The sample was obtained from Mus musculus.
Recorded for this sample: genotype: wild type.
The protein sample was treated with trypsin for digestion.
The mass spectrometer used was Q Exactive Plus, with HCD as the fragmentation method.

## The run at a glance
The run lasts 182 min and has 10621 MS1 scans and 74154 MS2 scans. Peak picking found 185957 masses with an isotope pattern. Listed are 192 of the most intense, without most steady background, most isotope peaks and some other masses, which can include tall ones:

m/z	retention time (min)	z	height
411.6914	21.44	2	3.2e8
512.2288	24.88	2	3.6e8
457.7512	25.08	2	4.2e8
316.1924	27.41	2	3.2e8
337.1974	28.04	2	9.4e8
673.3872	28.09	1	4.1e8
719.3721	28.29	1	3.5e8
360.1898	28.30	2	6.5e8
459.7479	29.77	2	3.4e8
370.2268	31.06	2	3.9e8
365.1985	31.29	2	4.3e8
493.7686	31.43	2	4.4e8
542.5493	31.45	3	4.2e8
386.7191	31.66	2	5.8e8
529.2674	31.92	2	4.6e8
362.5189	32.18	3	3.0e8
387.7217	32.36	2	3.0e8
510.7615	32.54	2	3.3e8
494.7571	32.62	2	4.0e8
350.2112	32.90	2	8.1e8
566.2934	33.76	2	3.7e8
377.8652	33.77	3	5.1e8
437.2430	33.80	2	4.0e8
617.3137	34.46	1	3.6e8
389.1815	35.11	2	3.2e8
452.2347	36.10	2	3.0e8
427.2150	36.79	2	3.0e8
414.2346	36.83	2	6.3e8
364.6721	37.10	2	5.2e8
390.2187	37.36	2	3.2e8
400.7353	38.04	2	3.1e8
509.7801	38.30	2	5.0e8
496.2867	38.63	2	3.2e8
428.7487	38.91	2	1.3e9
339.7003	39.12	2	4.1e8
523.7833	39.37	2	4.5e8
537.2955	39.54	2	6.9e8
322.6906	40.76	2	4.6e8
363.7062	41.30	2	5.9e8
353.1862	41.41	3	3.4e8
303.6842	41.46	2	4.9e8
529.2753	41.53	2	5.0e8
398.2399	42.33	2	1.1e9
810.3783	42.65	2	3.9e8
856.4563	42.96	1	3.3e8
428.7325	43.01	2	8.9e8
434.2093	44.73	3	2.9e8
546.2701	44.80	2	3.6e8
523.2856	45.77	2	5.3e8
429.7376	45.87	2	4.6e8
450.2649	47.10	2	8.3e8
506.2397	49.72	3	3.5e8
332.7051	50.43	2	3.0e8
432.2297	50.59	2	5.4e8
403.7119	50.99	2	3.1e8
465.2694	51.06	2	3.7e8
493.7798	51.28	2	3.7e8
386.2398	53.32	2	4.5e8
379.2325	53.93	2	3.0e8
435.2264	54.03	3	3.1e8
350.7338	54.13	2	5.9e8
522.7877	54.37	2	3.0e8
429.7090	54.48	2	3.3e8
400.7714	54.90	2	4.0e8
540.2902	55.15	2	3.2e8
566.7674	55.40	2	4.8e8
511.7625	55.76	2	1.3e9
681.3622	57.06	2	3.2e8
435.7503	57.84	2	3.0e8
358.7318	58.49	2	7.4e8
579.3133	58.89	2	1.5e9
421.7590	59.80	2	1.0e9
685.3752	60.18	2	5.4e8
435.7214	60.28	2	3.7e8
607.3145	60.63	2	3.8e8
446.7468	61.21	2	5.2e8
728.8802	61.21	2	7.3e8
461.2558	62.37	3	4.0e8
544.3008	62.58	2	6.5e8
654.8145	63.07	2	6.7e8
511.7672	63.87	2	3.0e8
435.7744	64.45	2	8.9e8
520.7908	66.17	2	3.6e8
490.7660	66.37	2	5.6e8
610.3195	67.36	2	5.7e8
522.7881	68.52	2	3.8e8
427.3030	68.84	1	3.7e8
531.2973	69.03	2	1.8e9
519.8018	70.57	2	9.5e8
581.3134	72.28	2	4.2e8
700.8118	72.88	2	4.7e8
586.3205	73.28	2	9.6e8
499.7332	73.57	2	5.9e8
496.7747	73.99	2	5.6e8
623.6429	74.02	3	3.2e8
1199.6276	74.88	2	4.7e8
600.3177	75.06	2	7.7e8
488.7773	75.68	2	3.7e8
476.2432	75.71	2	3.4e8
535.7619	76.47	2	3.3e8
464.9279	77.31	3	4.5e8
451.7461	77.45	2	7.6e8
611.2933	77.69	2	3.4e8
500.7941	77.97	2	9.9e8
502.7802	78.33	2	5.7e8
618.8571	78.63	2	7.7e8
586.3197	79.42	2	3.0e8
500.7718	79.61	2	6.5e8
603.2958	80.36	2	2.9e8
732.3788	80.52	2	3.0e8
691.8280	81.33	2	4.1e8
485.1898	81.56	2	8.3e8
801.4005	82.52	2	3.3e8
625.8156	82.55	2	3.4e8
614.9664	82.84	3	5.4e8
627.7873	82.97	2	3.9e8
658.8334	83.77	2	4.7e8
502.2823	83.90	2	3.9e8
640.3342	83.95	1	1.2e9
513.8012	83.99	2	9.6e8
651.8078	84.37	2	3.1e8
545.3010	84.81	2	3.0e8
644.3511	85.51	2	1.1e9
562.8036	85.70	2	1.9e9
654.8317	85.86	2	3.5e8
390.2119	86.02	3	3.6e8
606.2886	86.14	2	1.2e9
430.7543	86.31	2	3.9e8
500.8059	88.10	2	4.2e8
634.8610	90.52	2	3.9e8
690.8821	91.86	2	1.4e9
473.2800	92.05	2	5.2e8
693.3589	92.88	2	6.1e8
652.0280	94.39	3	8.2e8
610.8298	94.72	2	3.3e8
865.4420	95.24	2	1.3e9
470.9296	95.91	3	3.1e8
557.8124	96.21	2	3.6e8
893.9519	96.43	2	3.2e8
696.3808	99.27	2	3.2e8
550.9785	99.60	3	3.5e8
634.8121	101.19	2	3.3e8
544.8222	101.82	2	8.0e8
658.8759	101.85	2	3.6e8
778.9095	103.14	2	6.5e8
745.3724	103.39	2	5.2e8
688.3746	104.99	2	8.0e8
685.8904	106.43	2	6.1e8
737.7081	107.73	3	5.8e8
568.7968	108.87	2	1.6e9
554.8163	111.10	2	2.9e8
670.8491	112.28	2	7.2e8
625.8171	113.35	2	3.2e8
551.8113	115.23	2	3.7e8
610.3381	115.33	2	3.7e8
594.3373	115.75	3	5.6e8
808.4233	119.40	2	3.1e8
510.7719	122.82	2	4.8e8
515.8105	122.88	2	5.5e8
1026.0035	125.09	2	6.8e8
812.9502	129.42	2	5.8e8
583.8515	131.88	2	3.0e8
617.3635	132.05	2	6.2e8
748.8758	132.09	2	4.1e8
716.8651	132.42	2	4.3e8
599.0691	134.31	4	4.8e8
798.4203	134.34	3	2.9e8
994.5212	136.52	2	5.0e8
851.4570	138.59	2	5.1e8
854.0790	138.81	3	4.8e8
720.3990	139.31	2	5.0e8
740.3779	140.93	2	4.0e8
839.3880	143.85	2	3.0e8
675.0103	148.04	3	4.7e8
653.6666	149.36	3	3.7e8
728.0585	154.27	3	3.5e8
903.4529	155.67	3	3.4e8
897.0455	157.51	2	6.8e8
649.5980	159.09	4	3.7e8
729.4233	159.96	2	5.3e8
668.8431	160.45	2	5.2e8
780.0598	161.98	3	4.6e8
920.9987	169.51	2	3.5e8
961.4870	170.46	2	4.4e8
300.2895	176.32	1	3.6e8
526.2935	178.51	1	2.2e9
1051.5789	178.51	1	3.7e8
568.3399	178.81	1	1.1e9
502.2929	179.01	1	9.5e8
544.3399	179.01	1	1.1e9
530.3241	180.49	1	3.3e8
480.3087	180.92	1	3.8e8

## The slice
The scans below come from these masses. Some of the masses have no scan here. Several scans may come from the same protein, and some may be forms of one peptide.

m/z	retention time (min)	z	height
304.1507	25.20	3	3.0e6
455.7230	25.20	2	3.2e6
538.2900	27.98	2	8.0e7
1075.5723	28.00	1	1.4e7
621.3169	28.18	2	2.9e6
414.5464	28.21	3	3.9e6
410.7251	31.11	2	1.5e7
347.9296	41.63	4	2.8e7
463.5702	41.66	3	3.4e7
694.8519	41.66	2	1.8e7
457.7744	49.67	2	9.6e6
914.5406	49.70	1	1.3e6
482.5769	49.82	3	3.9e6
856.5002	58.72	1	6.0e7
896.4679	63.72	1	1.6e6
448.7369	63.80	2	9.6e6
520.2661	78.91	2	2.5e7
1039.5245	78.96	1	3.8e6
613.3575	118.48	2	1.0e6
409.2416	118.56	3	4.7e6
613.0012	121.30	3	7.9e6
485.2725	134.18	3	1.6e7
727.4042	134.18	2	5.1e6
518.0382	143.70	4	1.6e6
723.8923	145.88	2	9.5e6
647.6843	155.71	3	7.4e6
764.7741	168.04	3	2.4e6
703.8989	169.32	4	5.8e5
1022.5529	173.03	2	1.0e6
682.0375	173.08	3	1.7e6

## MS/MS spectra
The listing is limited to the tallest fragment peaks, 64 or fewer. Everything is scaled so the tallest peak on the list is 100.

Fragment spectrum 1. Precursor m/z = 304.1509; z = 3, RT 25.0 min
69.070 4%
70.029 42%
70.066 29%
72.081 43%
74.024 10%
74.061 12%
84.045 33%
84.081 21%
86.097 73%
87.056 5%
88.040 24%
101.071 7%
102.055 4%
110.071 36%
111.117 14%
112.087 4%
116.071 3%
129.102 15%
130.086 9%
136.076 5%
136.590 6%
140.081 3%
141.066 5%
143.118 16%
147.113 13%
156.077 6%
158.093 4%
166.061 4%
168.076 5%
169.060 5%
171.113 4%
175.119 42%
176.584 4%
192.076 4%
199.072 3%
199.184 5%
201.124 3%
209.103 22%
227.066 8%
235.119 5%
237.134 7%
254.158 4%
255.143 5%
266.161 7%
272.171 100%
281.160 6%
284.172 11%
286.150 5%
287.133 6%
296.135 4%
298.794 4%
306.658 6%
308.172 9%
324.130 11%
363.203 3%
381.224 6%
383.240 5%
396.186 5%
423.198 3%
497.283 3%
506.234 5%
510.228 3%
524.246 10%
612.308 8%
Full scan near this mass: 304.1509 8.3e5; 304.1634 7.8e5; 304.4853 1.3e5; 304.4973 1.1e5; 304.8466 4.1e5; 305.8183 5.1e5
Leading candidate: N(deam)AHVTDPR, fairly high, 95%
Fragment assignments:
175.12  y1
272.17  y2
136.59  y2++
324.13  b3
423.20  b4
524.25  b5
158.09  y1-NH3
255.14  y2-NH3
169.06  b2-H2O
506.23  b5-H2O
88.04  a1
296.14  a3
201.12  int. VT
209.10  int. AH
237.13  int. HV
308.17  int. AHV
70.07  imm(P)
72.08  imm(V)
74.06  imm(T)
110.07  imm(H)
112.09  imm(R-NH3)

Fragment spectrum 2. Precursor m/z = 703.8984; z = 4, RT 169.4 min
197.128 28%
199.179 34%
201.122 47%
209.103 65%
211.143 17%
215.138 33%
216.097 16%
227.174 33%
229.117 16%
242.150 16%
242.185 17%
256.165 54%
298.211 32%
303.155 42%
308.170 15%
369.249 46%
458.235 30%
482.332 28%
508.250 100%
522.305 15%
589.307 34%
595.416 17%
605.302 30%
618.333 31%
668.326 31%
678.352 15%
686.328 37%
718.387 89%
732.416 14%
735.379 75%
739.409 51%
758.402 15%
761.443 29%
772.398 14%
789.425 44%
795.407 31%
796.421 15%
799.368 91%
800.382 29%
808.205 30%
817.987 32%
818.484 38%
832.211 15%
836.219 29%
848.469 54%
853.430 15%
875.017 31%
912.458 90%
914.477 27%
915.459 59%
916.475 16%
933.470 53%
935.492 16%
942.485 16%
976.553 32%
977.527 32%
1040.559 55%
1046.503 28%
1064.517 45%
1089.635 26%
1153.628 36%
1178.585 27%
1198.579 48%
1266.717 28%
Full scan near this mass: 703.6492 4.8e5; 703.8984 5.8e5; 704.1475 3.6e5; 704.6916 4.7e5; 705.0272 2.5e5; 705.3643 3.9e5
Leading candidate: AHVEAPIAGSMILAAILLKLGSYGM(ox)IR selected as M+1, high, 99%
Fragment assignments:
799.37  y7
912.46  y8
1040.56  y9
1153.63  y10
1266.72  y11
761.44  y14++
817.99  y15++
209.10  b2
308.17  b3
508.25  b5
605.30  b6
303.16  b6++
718.39  b7
789.43  b8
933.47  b10
1064.52  b11
589.31  b12++
678.35  y6-CH4SO
735.38  y7-CH4SO
976.55  y9-CH4SO
1089.64  y10-CH4SO
915.46  b10-H2O
458.24  b10-H2O++
1046.50  b11-H2O
199.18  int. IL-CO
201.12  int. VE-CO
211.14  int. PI
216.10  int. AGS
227.17  int. IL
229.12  int. VE
242.15  int. IAG
242.19  int. LK
256.17  int. LAA
298.21  int. ILA
369.25  int. ILAA
818.48  y15++ isotope

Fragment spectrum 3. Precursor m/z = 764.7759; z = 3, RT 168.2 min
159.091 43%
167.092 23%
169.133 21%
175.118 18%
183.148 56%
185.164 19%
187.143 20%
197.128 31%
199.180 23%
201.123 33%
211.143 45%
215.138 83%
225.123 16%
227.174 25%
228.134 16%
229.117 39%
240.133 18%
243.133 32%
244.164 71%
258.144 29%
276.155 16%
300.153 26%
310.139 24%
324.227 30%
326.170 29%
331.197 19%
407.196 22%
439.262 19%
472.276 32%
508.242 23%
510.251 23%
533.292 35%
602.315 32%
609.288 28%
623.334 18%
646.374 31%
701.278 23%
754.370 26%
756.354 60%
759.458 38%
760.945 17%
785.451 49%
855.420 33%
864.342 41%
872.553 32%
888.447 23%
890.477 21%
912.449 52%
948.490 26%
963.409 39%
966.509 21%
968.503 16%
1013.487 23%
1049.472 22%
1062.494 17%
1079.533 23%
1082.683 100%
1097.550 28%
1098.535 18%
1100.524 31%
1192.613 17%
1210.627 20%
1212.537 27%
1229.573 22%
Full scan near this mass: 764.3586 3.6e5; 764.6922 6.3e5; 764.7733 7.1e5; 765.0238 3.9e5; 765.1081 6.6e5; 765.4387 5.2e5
Leading candidate: ELTLMALH(cam)MIPLILLTTSPK, fairly high, 90%
Fragment assignments:
244.16  y2
331.20  y3
533.29  y5
646.37  y6
759.46  y7
1082.68  y10
760.95  y13++
243.13  b2
966.51  b8
1097.55  b9
1210.63  b10
258.14  y5-H2O++
225.12  b2-H2O
326.17  b3-H2O
948.49  b8-H2O
1079.53  b9-H2O
1192.61  b10-H2O
215.14  a2
324.23  int. IPL
510.25  int. MALH(cam)

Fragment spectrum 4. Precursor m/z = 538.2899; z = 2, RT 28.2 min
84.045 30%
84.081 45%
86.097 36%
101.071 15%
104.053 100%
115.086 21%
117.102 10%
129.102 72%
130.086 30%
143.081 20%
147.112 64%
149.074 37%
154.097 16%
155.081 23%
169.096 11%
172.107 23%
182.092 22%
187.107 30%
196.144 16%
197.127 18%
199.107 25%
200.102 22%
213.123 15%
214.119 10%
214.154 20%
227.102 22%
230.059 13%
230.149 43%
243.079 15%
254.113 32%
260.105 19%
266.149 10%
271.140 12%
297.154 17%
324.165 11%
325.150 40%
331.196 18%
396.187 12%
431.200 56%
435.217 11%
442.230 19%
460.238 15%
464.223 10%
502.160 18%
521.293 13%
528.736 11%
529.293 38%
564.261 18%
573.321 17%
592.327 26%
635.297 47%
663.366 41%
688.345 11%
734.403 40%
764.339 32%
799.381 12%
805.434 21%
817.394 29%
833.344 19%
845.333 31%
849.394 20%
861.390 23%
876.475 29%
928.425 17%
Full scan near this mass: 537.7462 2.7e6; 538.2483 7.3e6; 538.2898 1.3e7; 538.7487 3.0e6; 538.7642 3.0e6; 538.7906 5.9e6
Leading candidate: QAAAAAASTSVK, high, 99%
Fragment assignments:
147.11  y1
521.29  y5
592.33  y6
663.37  y7
734.40  y8
805.43  y9
876.48  y10
200.10  b2
271.14  b3
129.10  y1-H2O
130.09  y1-NH3
182.09  b2-H2O
254.11  b3-NH3
324.17  b4-H2O
325.15  b4-NH3
396.19  b5-NH3
101.07  a1
172.11  a2
214.12  int. AAA
84.05  imm(Q-NH3)
84.08  imm(K-NH3)

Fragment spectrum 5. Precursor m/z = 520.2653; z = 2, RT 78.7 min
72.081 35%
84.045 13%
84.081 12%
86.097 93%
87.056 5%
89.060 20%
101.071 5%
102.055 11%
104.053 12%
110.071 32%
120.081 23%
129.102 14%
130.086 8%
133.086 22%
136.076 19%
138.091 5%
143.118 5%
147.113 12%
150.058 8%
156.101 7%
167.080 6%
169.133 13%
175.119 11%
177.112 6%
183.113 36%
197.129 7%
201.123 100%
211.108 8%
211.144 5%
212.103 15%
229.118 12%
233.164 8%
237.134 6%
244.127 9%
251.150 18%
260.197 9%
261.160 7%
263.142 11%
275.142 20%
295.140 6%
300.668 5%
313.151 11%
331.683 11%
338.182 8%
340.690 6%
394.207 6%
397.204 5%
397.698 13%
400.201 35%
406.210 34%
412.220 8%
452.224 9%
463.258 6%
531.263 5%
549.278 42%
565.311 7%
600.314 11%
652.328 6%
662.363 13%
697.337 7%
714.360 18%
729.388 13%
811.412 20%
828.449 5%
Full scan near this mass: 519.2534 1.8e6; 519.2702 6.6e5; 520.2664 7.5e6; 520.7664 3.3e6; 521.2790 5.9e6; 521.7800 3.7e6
Leading candidate: EVPNTVHLM, high, 99%
Fragment assignments:
150.06  y1
263.14  y2
400.20  y3
600.31  y5
714.36  y6
811.41  y7
406.21  y7++
229.12  b2
697.34  y6-NH3
397.20  y7-H2O++
397.70  y7-NH3++
211.11  b2-H2O
102.06  a1
201.12  a2
169.13  int. VP-CO
197.13  int. VP
212.10  int. PN
237.13  int. VH
251.15  int. HL
295.14  int. PNT-H2O
313.15  int. PNT
338.18  int. TVH
412.22  int. VPNT
452.22  int. NTVH
549.28  int. PNTVH
662.36  int. PNTVHL
72.08  imm(V)
84.05  imm(E-H2O)
86.10  imm(L/I)
87.06  imm(N)
104.05  imm(M)
110.07  imm(H)

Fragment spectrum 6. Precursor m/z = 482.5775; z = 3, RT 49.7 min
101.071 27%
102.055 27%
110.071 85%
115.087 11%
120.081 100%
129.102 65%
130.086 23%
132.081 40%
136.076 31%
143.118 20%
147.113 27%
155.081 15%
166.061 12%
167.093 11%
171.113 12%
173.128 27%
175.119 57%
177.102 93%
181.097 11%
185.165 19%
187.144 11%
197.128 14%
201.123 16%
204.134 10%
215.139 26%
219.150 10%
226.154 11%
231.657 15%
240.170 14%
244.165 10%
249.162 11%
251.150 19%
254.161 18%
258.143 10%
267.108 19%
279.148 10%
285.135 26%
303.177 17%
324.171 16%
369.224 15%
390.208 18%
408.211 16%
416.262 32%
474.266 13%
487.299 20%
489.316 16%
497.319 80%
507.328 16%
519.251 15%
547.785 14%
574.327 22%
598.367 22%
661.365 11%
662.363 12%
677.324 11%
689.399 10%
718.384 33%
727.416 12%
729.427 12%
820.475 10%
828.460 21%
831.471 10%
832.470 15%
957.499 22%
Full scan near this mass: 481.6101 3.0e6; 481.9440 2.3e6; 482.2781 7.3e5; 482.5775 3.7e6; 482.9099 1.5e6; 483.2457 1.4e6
Leading candidate: (cam)-FFHETETPRPK, low, 60%
Fragment assignments:
147.11  y1
244.17  y2
497.32  y4
249.16  y4++
598.37  y5
727.42  y6
828.46  y7
957.50  y8
547.79  y9++
129.10  y1-H2O
130.09  y1-NH3
226.15  y2-H2O
177.10  a1
324.17  a2
102.06  imm(E)
110.07  imm(H)
120.08  imm(F)

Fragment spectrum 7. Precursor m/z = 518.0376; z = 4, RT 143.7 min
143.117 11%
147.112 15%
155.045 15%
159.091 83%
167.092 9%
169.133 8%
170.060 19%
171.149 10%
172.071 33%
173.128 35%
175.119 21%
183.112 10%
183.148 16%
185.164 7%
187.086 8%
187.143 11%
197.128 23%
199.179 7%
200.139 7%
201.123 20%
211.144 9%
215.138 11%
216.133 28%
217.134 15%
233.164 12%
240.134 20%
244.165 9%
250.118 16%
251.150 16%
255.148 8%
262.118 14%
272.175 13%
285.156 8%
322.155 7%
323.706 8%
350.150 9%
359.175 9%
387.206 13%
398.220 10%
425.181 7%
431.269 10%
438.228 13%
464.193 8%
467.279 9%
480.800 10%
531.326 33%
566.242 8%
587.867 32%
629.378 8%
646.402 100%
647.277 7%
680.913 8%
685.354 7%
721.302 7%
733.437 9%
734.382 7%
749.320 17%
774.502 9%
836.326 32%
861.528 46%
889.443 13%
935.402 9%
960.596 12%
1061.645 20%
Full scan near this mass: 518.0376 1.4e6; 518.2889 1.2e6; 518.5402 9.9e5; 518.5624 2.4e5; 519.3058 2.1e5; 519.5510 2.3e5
Leading candidate: GNIFNYWITVSKPVFRK, high, 99%
Fragment assignments:
147.11  y1
646.40  y5
323.71  y5++
774.50  y6
861.53  y7
431.27  y7++
960.60  y8
480.80  y8++
1061.65  y9
531.33  y9++
587.87  y10++
680.91  y11++
172.07  b2
285.16  b3
217.13  y3-NH3++
629.38  y5-NH3
155.05  b2-NH3
169.13  int. PV-CO
173.13  int. TV-CO
183.11  int. TV-H2O
187.14  int. IT-CO
197.13  int. PV
201.12  int. TV
215.14  int. IT
216.13  int. SK
262.12  int. FN
322.16  int. YW-CO
350.15  int. YW
425.18  int. FNY
464.19  int. NYW
159.09  imm(W)

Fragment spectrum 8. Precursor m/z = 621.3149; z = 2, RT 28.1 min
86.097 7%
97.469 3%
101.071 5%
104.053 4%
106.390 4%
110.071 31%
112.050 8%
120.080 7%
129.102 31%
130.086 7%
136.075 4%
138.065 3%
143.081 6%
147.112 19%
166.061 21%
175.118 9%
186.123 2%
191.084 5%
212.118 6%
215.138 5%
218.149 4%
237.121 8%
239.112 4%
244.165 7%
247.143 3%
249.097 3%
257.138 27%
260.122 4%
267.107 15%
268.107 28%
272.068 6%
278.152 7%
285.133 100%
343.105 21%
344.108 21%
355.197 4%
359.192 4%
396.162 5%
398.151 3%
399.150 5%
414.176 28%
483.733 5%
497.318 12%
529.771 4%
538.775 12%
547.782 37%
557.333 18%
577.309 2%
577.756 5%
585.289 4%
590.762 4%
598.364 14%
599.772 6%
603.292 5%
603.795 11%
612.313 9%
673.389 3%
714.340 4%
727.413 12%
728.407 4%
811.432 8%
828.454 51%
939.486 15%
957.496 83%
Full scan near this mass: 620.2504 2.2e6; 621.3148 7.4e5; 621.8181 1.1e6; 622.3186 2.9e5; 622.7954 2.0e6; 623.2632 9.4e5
Leading candidate: FHETETPRPK, high, 99%
Fragment assignments:
147.11  y1
244.17  y2
497.32  y4
598.36  y5
727.41  y6
828.45  y7
957.50  y8
547.78  y9++
285.13  b2
414.18  b3
129.10  y1-H2O
130.09  y1-NH3
811.43  y7-NH3
939.49  y8-H2O
538.78  y9-H2O++
396.16  b3-H2O
257.14  a2
612.31  prec-H2O++
239.11  int. HE-CO
249.10  int. HE-H2O
267.11  int. HE
110.07  imm(H)
120.08  imm(F)

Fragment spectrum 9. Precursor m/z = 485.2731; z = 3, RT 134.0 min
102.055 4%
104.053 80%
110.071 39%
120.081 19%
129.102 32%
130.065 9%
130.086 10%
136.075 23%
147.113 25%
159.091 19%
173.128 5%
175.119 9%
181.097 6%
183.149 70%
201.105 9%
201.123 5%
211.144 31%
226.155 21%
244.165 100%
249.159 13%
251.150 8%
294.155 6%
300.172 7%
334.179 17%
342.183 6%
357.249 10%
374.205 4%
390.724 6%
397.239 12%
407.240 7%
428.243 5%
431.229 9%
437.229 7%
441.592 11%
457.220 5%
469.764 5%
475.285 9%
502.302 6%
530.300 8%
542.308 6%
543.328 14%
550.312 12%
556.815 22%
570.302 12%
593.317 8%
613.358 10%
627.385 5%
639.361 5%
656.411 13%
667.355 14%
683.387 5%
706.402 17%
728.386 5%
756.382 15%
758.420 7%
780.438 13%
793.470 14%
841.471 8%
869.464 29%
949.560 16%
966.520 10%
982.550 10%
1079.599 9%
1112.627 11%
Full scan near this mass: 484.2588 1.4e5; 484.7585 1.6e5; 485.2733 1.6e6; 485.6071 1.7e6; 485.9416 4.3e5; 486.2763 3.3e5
Leading candidate: MPLYGVHLWLPK, high, 99%
Fragment assignments:
147.11  y1
244.17  y2
357.25  y3
543.33  y4
656.41  y5
793.47  y6
397.24  y6++
949.56  y8
475.29  y8++
1112.63  y9
556.82  y9++
613.36  y10++
441.59  y11+++
342.18  b3
129.10  y1-H2O
130.09  y1-NH3
226.16  y2-H2O
201.11  a2
183.15  int. PL-CO
211.14  int. PL
251.15  int. HL
294.16  int. GVH
300.17  int. LW
374.21  int. PLY
407.24  int. GVHL
431.23  int. PLYG
437.23  int. HLW
457.22  int. YGVH
530.30  int. PLYGV
550.31  int. HLWL
667.36  int. PLYGVH
104.05  imm(M)
110.07  imm(H)
136.08  imm(Y)
159.09  imm(W)

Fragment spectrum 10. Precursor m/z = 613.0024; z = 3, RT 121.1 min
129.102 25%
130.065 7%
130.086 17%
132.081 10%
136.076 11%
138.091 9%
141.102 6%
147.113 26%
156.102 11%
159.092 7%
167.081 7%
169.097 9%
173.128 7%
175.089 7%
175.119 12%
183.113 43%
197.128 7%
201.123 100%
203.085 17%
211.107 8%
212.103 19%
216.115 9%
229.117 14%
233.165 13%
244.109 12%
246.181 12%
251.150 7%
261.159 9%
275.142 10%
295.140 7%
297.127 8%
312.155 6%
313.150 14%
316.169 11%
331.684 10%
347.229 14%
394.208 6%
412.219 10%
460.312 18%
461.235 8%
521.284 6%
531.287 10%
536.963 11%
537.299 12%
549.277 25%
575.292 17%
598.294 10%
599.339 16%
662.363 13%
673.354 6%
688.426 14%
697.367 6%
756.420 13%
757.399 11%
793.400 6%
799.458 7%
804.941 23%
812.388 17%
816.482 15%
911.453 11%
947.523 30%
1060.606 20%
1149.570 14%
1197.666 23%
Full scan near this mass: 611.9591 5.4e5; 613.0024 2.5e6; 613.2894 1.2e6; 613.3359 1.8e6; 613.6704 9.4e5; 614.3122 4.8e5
Relative to scan 5, this peptide measures about 797.47 Da heavier. The peaks in common include scan 5's b2. Shifted by that mass, divided by the ion's charge: scan 5's y1 to 947.52 (y8 here), y2 to 1060.61 (y9 here), y3 to 1197.67 (y10 here), y7++ to 804.94 (y14++ here).
Leading candidate: EVPNTVHLMQLDITVK, high, 99%
Fragment assignments:
147.11  y1
246.18  y2
347.23  y3
460.31  y4
688.43  y6
816.48  y7
947.52  y8
1060.61  y9
1197.67  y10
599.34  y10++
756.42  y13++
804.94  y14++
536.96  y14+++
229.12  b2
1149.57  b10
575.29  b10++
129.10  y1-H2O
130.09  y1-NH3
799.46  y7-NH3
211.11  b2-H2O
201.12  a2
197.13  int. VP
212.10  int. PN
251.15  int. HL
295.14  int. PNT-H2O
313.15  int. PNT
412.22  int. VPNT
549.28  int. PNTVH
662.36  int. PNTVHL
537.30  y14+++ isotope

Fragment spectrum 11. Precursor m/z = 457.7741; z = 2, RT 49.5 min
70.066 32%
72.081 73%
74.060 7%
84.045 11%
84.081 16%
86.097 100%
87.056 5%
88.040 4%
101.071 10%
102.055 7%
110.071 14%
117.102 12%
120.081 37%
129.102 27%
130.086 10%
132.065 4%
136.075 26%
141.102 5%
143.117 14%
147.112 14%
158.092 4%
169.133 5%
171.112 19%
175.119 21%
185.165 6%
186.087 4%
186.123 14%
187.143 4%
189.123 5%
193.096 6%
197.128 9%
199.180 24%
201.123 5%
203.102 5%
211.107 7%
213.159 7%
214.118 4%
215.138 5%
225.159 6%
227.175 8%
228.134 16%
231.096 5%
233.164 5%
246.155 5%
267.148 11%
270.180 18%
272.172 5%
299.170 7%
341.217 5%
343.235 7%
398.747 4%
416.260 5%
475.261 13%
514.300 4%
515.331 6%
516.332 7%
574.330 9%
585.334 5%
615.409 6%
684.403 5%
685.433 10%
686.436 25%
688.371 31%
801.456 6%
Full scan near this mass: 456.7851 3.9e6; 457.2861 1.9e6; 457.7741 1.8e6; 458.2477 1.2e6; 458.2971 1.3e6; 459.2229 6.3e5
Leading candidate: ILNVTQAR, high, 99%
Fragment assignments:
175.12  y1
246.16  y2
475.26  y4
574.33  y5
688.37  y6
801.46  y7
227.18  b2
341.22  b3
158.09  y1-NH3
199.18  a2
72.08  imm(V)
74.06  imm(T)
84.05  imm(Q-NH3)
86.10  imm(L/I)
87.06  imm(N)
101.07  imm(Q)

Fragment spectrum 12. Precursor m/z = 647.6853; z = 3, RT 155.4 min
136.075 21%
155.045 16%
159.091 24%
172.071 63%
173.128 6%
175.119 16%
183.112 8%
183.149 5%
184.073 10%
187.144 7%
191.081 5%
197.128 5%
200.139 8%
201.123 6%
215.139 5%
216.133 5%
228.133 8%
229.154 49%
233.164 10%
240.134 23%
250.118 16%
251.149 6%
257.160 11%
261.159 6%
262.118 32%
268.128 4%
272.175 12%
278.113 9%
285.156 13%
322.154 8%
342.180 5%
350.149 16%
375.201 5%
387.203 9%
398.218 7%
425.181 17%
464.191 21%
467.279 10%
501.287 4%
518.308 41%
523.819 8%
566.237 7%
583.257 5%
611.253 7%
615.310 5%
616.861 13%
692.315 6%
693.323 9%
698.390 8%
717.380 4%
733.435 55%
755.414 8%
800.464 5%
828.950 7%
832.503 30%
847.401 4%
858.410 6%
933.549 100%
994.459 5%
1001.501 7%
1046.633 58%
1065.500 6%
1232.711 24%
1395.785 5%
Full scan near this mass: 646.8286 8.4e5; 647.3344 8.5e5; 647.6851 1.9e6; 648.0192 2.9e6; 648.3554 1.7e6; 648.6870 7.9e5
Against scan 7, this peptide measures about 128.09 Da lighter. Shared peaks include that scan's b2 and b3. Moved by the same mass, divided by the ion's charge: that scan's y5 to 518.31 (y4 here), y7 to 733.44 (y6 here), y8 to 832.50 (y7 here), y9 to 933.55 (y8 here), y9++ to 467.28 (y8++ here).
Leading candidate: GNIFNYWITVSKPVFR, high, 99%
Fragment assignments:
175.12  y1
518.31  y4
733.44  y6
832.50  y7
933.55  y8
467.28  y8++
1046.63  y9
523.82  y9++
1232.71  y10
616.86  y10++
1395.79  y11
698.39  y11++
755.41  y12++
828.95  y13++
172.07  b2
285.16  b3
155.05  b2-NH3
268.13  b3-NH3
257.16  a3
173.13  int. TV-CO
183.11  int. TV-H2O
187.14  int. IT-CO
197.13  int. PV
200.14  int. NI-CO
201.12  int. TV
215.14  int. IT
216.13  int. SK
228.13  int. NI
233.16  int. IF-CO
250.12  int. NY-CO
261.16  int. IF
262.12  int. FN
278.11  int. NY
322.15  int. YW-CO
350.15  int. YW
375.20  int. NIF
425.18  int. FNY
464.19  int. NYW
136.08  imm(Y)
159.09  imm(W)

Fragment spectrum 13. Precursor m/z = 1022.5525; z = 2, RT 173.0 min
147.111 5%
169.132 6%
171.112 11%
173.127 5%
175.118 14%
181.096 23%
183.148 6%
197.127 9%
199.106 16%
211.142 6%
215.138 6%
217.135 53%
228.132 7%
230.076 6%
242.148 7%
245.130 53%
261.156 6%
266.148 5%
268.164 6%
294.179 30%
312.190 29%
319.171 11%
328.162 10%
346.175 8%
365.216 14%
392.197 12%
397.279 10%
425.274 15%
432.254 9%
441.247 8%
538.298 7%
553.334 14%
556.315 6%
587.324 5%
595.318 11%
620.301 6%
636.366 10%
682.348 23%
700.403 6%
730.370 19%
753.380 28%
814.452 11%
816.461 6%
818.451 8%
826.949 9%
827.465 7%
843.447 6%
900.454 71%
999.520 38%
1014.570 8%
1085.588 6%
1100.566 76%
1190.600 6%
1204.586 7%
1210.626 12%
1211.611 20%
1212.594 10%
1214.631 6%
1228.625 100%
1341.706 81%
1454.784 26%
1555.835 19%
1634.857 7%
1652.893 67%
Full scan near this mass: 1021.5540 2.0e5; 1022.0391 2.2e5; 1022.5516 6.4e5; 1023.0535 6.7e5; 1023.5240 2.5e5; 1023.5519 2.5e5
Leading candidate: MLFPTLLQTVFASYLGSR, high, 99%
Fragment assignments:
175.12  y1
319.17  y3
432.25  y4
595.32  y5
682.35  y6
753.38  y7
900.45  y8
999.52  y9
1100.57  y10
1228.63  y11
1341.71  y12
1454.78  y13
1555.84  y14
1652.89  y15
826.95  y15++
245.13  b2
392.20  b3
816.46  b7
217.14  a2
171.11  int. LG
181.10  int. PT-H2O
197.13  int. TL-H2O
199.11  int. PT
215.14  int. TL
242.15  int. LQ
261.16  int. LF
294.18  int. PTL-H2O
312.19  int. PTL
328.16  int. FPT-H2O
346.18  int. FPT
425.27  int. PTLL
553.33  int. PTLLQ

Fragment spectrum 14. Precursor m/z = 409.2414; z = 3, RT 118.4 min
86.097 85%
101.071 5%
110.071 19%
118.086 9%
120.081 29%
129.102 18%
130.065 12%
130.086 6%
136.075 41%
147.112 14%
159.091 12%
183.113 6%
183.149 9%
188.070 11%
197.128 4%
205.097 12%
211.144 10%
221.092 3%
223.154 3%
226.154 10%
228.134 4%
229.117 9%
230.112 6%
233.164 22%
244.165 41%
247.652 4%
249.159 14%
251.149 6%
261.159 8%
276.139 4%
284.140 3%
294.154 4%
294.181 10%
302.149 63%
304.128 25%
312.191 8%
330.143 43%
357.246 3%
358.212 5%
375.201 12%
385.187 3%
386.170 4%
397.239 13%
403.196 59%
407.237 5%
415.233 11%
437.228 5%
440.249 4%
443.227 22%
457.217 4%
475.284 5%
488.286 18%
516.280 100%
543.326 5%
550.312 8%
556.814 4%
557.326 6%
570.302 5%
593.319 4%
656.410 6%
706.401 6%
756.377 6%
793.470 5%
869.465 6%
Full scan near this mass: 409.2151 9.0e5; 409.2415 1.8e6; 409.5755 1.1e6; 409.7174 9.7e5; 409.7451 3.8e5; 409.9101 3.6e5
Relative to scan 9, the neutral mass is about 228.10 Da lighter. Shared peaks include that scan's y2, y3, y4, y5, y6, y6++, y8++ and y9++.
Leading candidate: LYGVHLWLPK, high, 99%
Fragment assignments:
147.11  y1
244.17  y2
357.25  y3
543.33  y4
656.41  y5
793.47  y6
397.24  y6++
475.28  y8++
556.81  y9++
570.30  b5
869.47  b7
129.10  y1-H2O
130.09  y1-NH3
226.15  y2-H2O
415.23  b4-H2O
249.16  a2
294.15  int. GVH
407.24  int. GVHL
437.23  int. HLW
457.22  int. YGVH
550.31  int. HLWL
86.10  imm(L/I)
110.07  imm(H)
136.08  imm(Y)
159.09  imm(W)

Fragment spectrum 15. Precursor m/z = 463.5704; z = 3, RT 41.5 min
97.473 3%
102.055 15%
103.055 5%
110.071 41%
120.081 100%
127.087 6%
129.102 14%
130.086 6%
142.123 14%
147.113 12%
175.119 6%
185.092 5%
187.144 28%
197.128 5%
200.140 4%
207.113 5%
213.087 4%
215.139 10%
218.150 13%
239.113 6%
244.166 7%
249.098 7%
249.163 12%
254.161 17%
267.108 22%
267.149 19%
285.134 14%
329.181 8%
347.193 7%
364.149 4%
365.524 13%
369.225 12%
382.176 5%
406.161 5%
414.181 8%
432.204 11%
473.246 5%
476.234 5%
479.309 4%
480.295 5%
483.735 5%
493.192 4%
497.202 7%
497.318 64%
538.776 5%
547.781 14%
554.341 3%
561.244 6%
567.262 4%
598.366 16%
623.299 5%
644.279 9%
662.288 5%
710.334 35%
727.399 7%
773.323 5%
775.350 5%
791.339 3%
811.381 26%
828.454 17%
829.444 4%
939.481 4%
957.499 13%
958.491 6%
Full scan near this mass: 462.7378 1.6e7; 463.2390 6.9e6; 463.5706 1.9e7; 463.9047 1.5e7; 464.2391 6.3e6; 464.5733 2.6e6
Against scan 8, this peptide measures about 147.07 Da heavier. Recurring here: scan 8's y1, y2, y4, y5, y6, y7, y8 and y9++. Moved by the same mass: that scan's b2 to 432.20 (b3 here), b3 to 561.24 (b4 here).
Leading candidate: FFHETETPRPK, high, 99%
Fragment assignments:
147.11  y1
244.17  y2
497.32  y4
249.16  y4++
598.37  y5
727.40  y6
828.45  y7
957.50  y8
547.78  y9++
365.52  y9+++
432.20  b3
561.24  b4
662.29  b5
791.34  b6
129.10  y1-H2O
130.09  y1-NH3
479.31  y4-H2O
480.30  y4-NH3
939.48  y8-H2O
538.78  y9-H2O++
644.28  b5-H2O
773.32  b6-H2O
267.15  a2
239.11  int. HE-CO
249.10  int. HE-H2O
254.16  int. PR
267.11  int. HE
285.13  int. FH
102.06  imm(E)
110.07  imm(H)
120.08  imm(F)

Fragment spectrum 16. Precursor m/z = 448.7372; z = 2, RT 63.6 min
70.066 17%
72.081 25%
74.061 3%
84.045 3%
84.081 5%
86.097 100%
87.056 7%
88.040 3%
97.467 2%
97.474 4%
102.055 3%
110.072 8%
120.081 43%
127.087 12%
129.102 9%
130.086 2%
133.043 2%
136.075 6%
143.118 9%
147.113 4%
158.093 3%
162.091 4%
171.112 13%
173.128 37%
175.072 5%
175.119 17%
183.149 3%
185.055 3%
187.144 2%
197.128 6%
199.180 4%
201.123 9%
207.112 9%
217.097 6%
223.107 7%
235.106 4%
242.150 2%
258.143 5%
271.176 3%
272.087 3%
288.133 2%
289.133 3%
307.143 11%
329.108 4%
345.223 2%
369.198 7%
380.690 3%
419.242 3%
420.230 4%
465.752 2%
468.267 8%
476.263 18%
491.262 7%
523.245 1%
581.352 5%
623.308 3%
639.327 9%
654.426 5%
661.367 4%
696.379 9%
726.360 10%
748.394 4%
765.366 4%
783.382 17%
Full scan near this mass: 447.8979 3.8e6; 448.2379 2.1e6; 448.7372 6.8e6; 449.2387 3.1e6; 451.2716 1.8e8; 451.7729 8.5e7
Leading candidate: LGSYGMIR, high, 99%
Fragment assignments:
175.12  y1
419.24  y3
476.26  y4
639.33  y5
726.36  y6
783.38  y7
171.11  b2
258.14  b3
158.09  y1-NH3
271.18  y2-NH3
765.37  y7-H2O
143.12  a2
86.10  imm(L/I)
136.08  imm(Y)

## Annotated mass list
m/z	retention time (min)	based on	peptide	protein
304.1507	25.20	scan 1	N(deam)AHVTDPR	Ndufa6
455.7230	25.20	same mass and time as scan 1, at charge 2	N(deam)AHVTDPR	Ndufa6
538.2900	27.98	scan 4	QAAAAAASTSVK	Ndufa6
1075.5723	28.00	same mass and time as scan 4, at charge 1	QAAAAAASTSVK	Ndufa6
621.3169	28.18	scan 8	FHETETPRPK	Ndufa6
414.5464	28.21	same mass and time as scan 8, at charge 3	FHETETPRPK	Ndufa6
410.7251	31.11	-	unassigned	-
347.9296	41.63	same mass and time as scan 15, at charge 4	FFHETETPRPK	Ndufa6
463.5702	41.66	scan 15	FFHETETPRPK	Ndufa6
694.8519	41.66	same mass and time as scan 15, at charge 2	FFHETETPRPK	Ndufa6
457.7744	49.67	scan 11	ILNVTQAR	Tmem126a
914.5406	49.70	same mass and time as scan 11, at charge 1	ILNVTQAR	Tmem126a
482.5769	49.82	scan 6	(cam)-FFHETETPRPK (uncertain)	Ndufa6, if the peptide is right
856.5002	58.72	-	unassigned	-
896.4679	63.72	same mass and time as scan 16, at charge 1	LGSYGMIR	Mtnd4
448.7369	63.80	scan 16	LGSYGMIR	Mtnd4
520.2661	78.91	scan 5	EVPNTVHLM	Ndufa6
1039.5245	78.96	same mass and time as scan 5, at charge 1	EVPNTVHLM	Ndufa6
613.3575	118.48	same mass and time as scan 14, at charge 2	LYGVHLWLPK	Mtnd4
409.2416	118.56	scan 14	LYGVHLWLPK	Mtnd4
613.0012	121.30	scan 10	EVPNTVHLMQLDITVK	Ndufa6
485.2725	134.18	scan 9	MPLYGVHLWLPK	Mtnd4
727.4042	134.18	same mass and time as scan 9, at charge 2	MPLYGVHLWLPK	Mtnd4
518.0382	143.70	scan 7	GNIFNYWITVSKPVFRK	Tmem126a
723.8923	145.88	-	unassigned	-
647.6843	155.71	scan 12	GNIFNYWITVSKPVFR	Tmem126a
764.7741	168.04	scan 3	ELTLMALH(cam)MIPLILLTTSPK	Mtnd4
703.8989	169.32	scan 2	AHVEAPIAGSMILAAILLKLGSYGM(ox)IR selected as M+1	Mtnd4
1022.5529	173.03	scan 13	MLFPTLLQTVFASYLGSR	Tmem126a
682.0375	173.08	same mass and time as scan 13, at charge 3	MLFPTLLQTVFASYLGSR	Tmem126a

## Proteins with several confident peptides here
- Scans 1, 4, 5, 8, 10 and 15: 6 peptides of NADH dehydrogenase [ubiquinone] 1 alpha subcomplex subunit 6 (Ndufa6, Q9CQZ5). These scans cover residues 10-21, 45-60, 73-80 and 109-119 of its 131 residues. Scan 6 may belong here too.
- Scans 2, 3, 9, 14 and 16: 5 peptides of NADH-ubiquinone oxidoreductase chain 4 (Mtnd4, P03911). These scans cover residues 207-245 and 433-452 of its 459 residues.
- Scans 7, 11, 12 and 13: 4 peptides of Transmembrane protein 126A (Tmem126a, Q9D8Y1). These scans cover residues 58-65 and 143-177 of its 196 residues.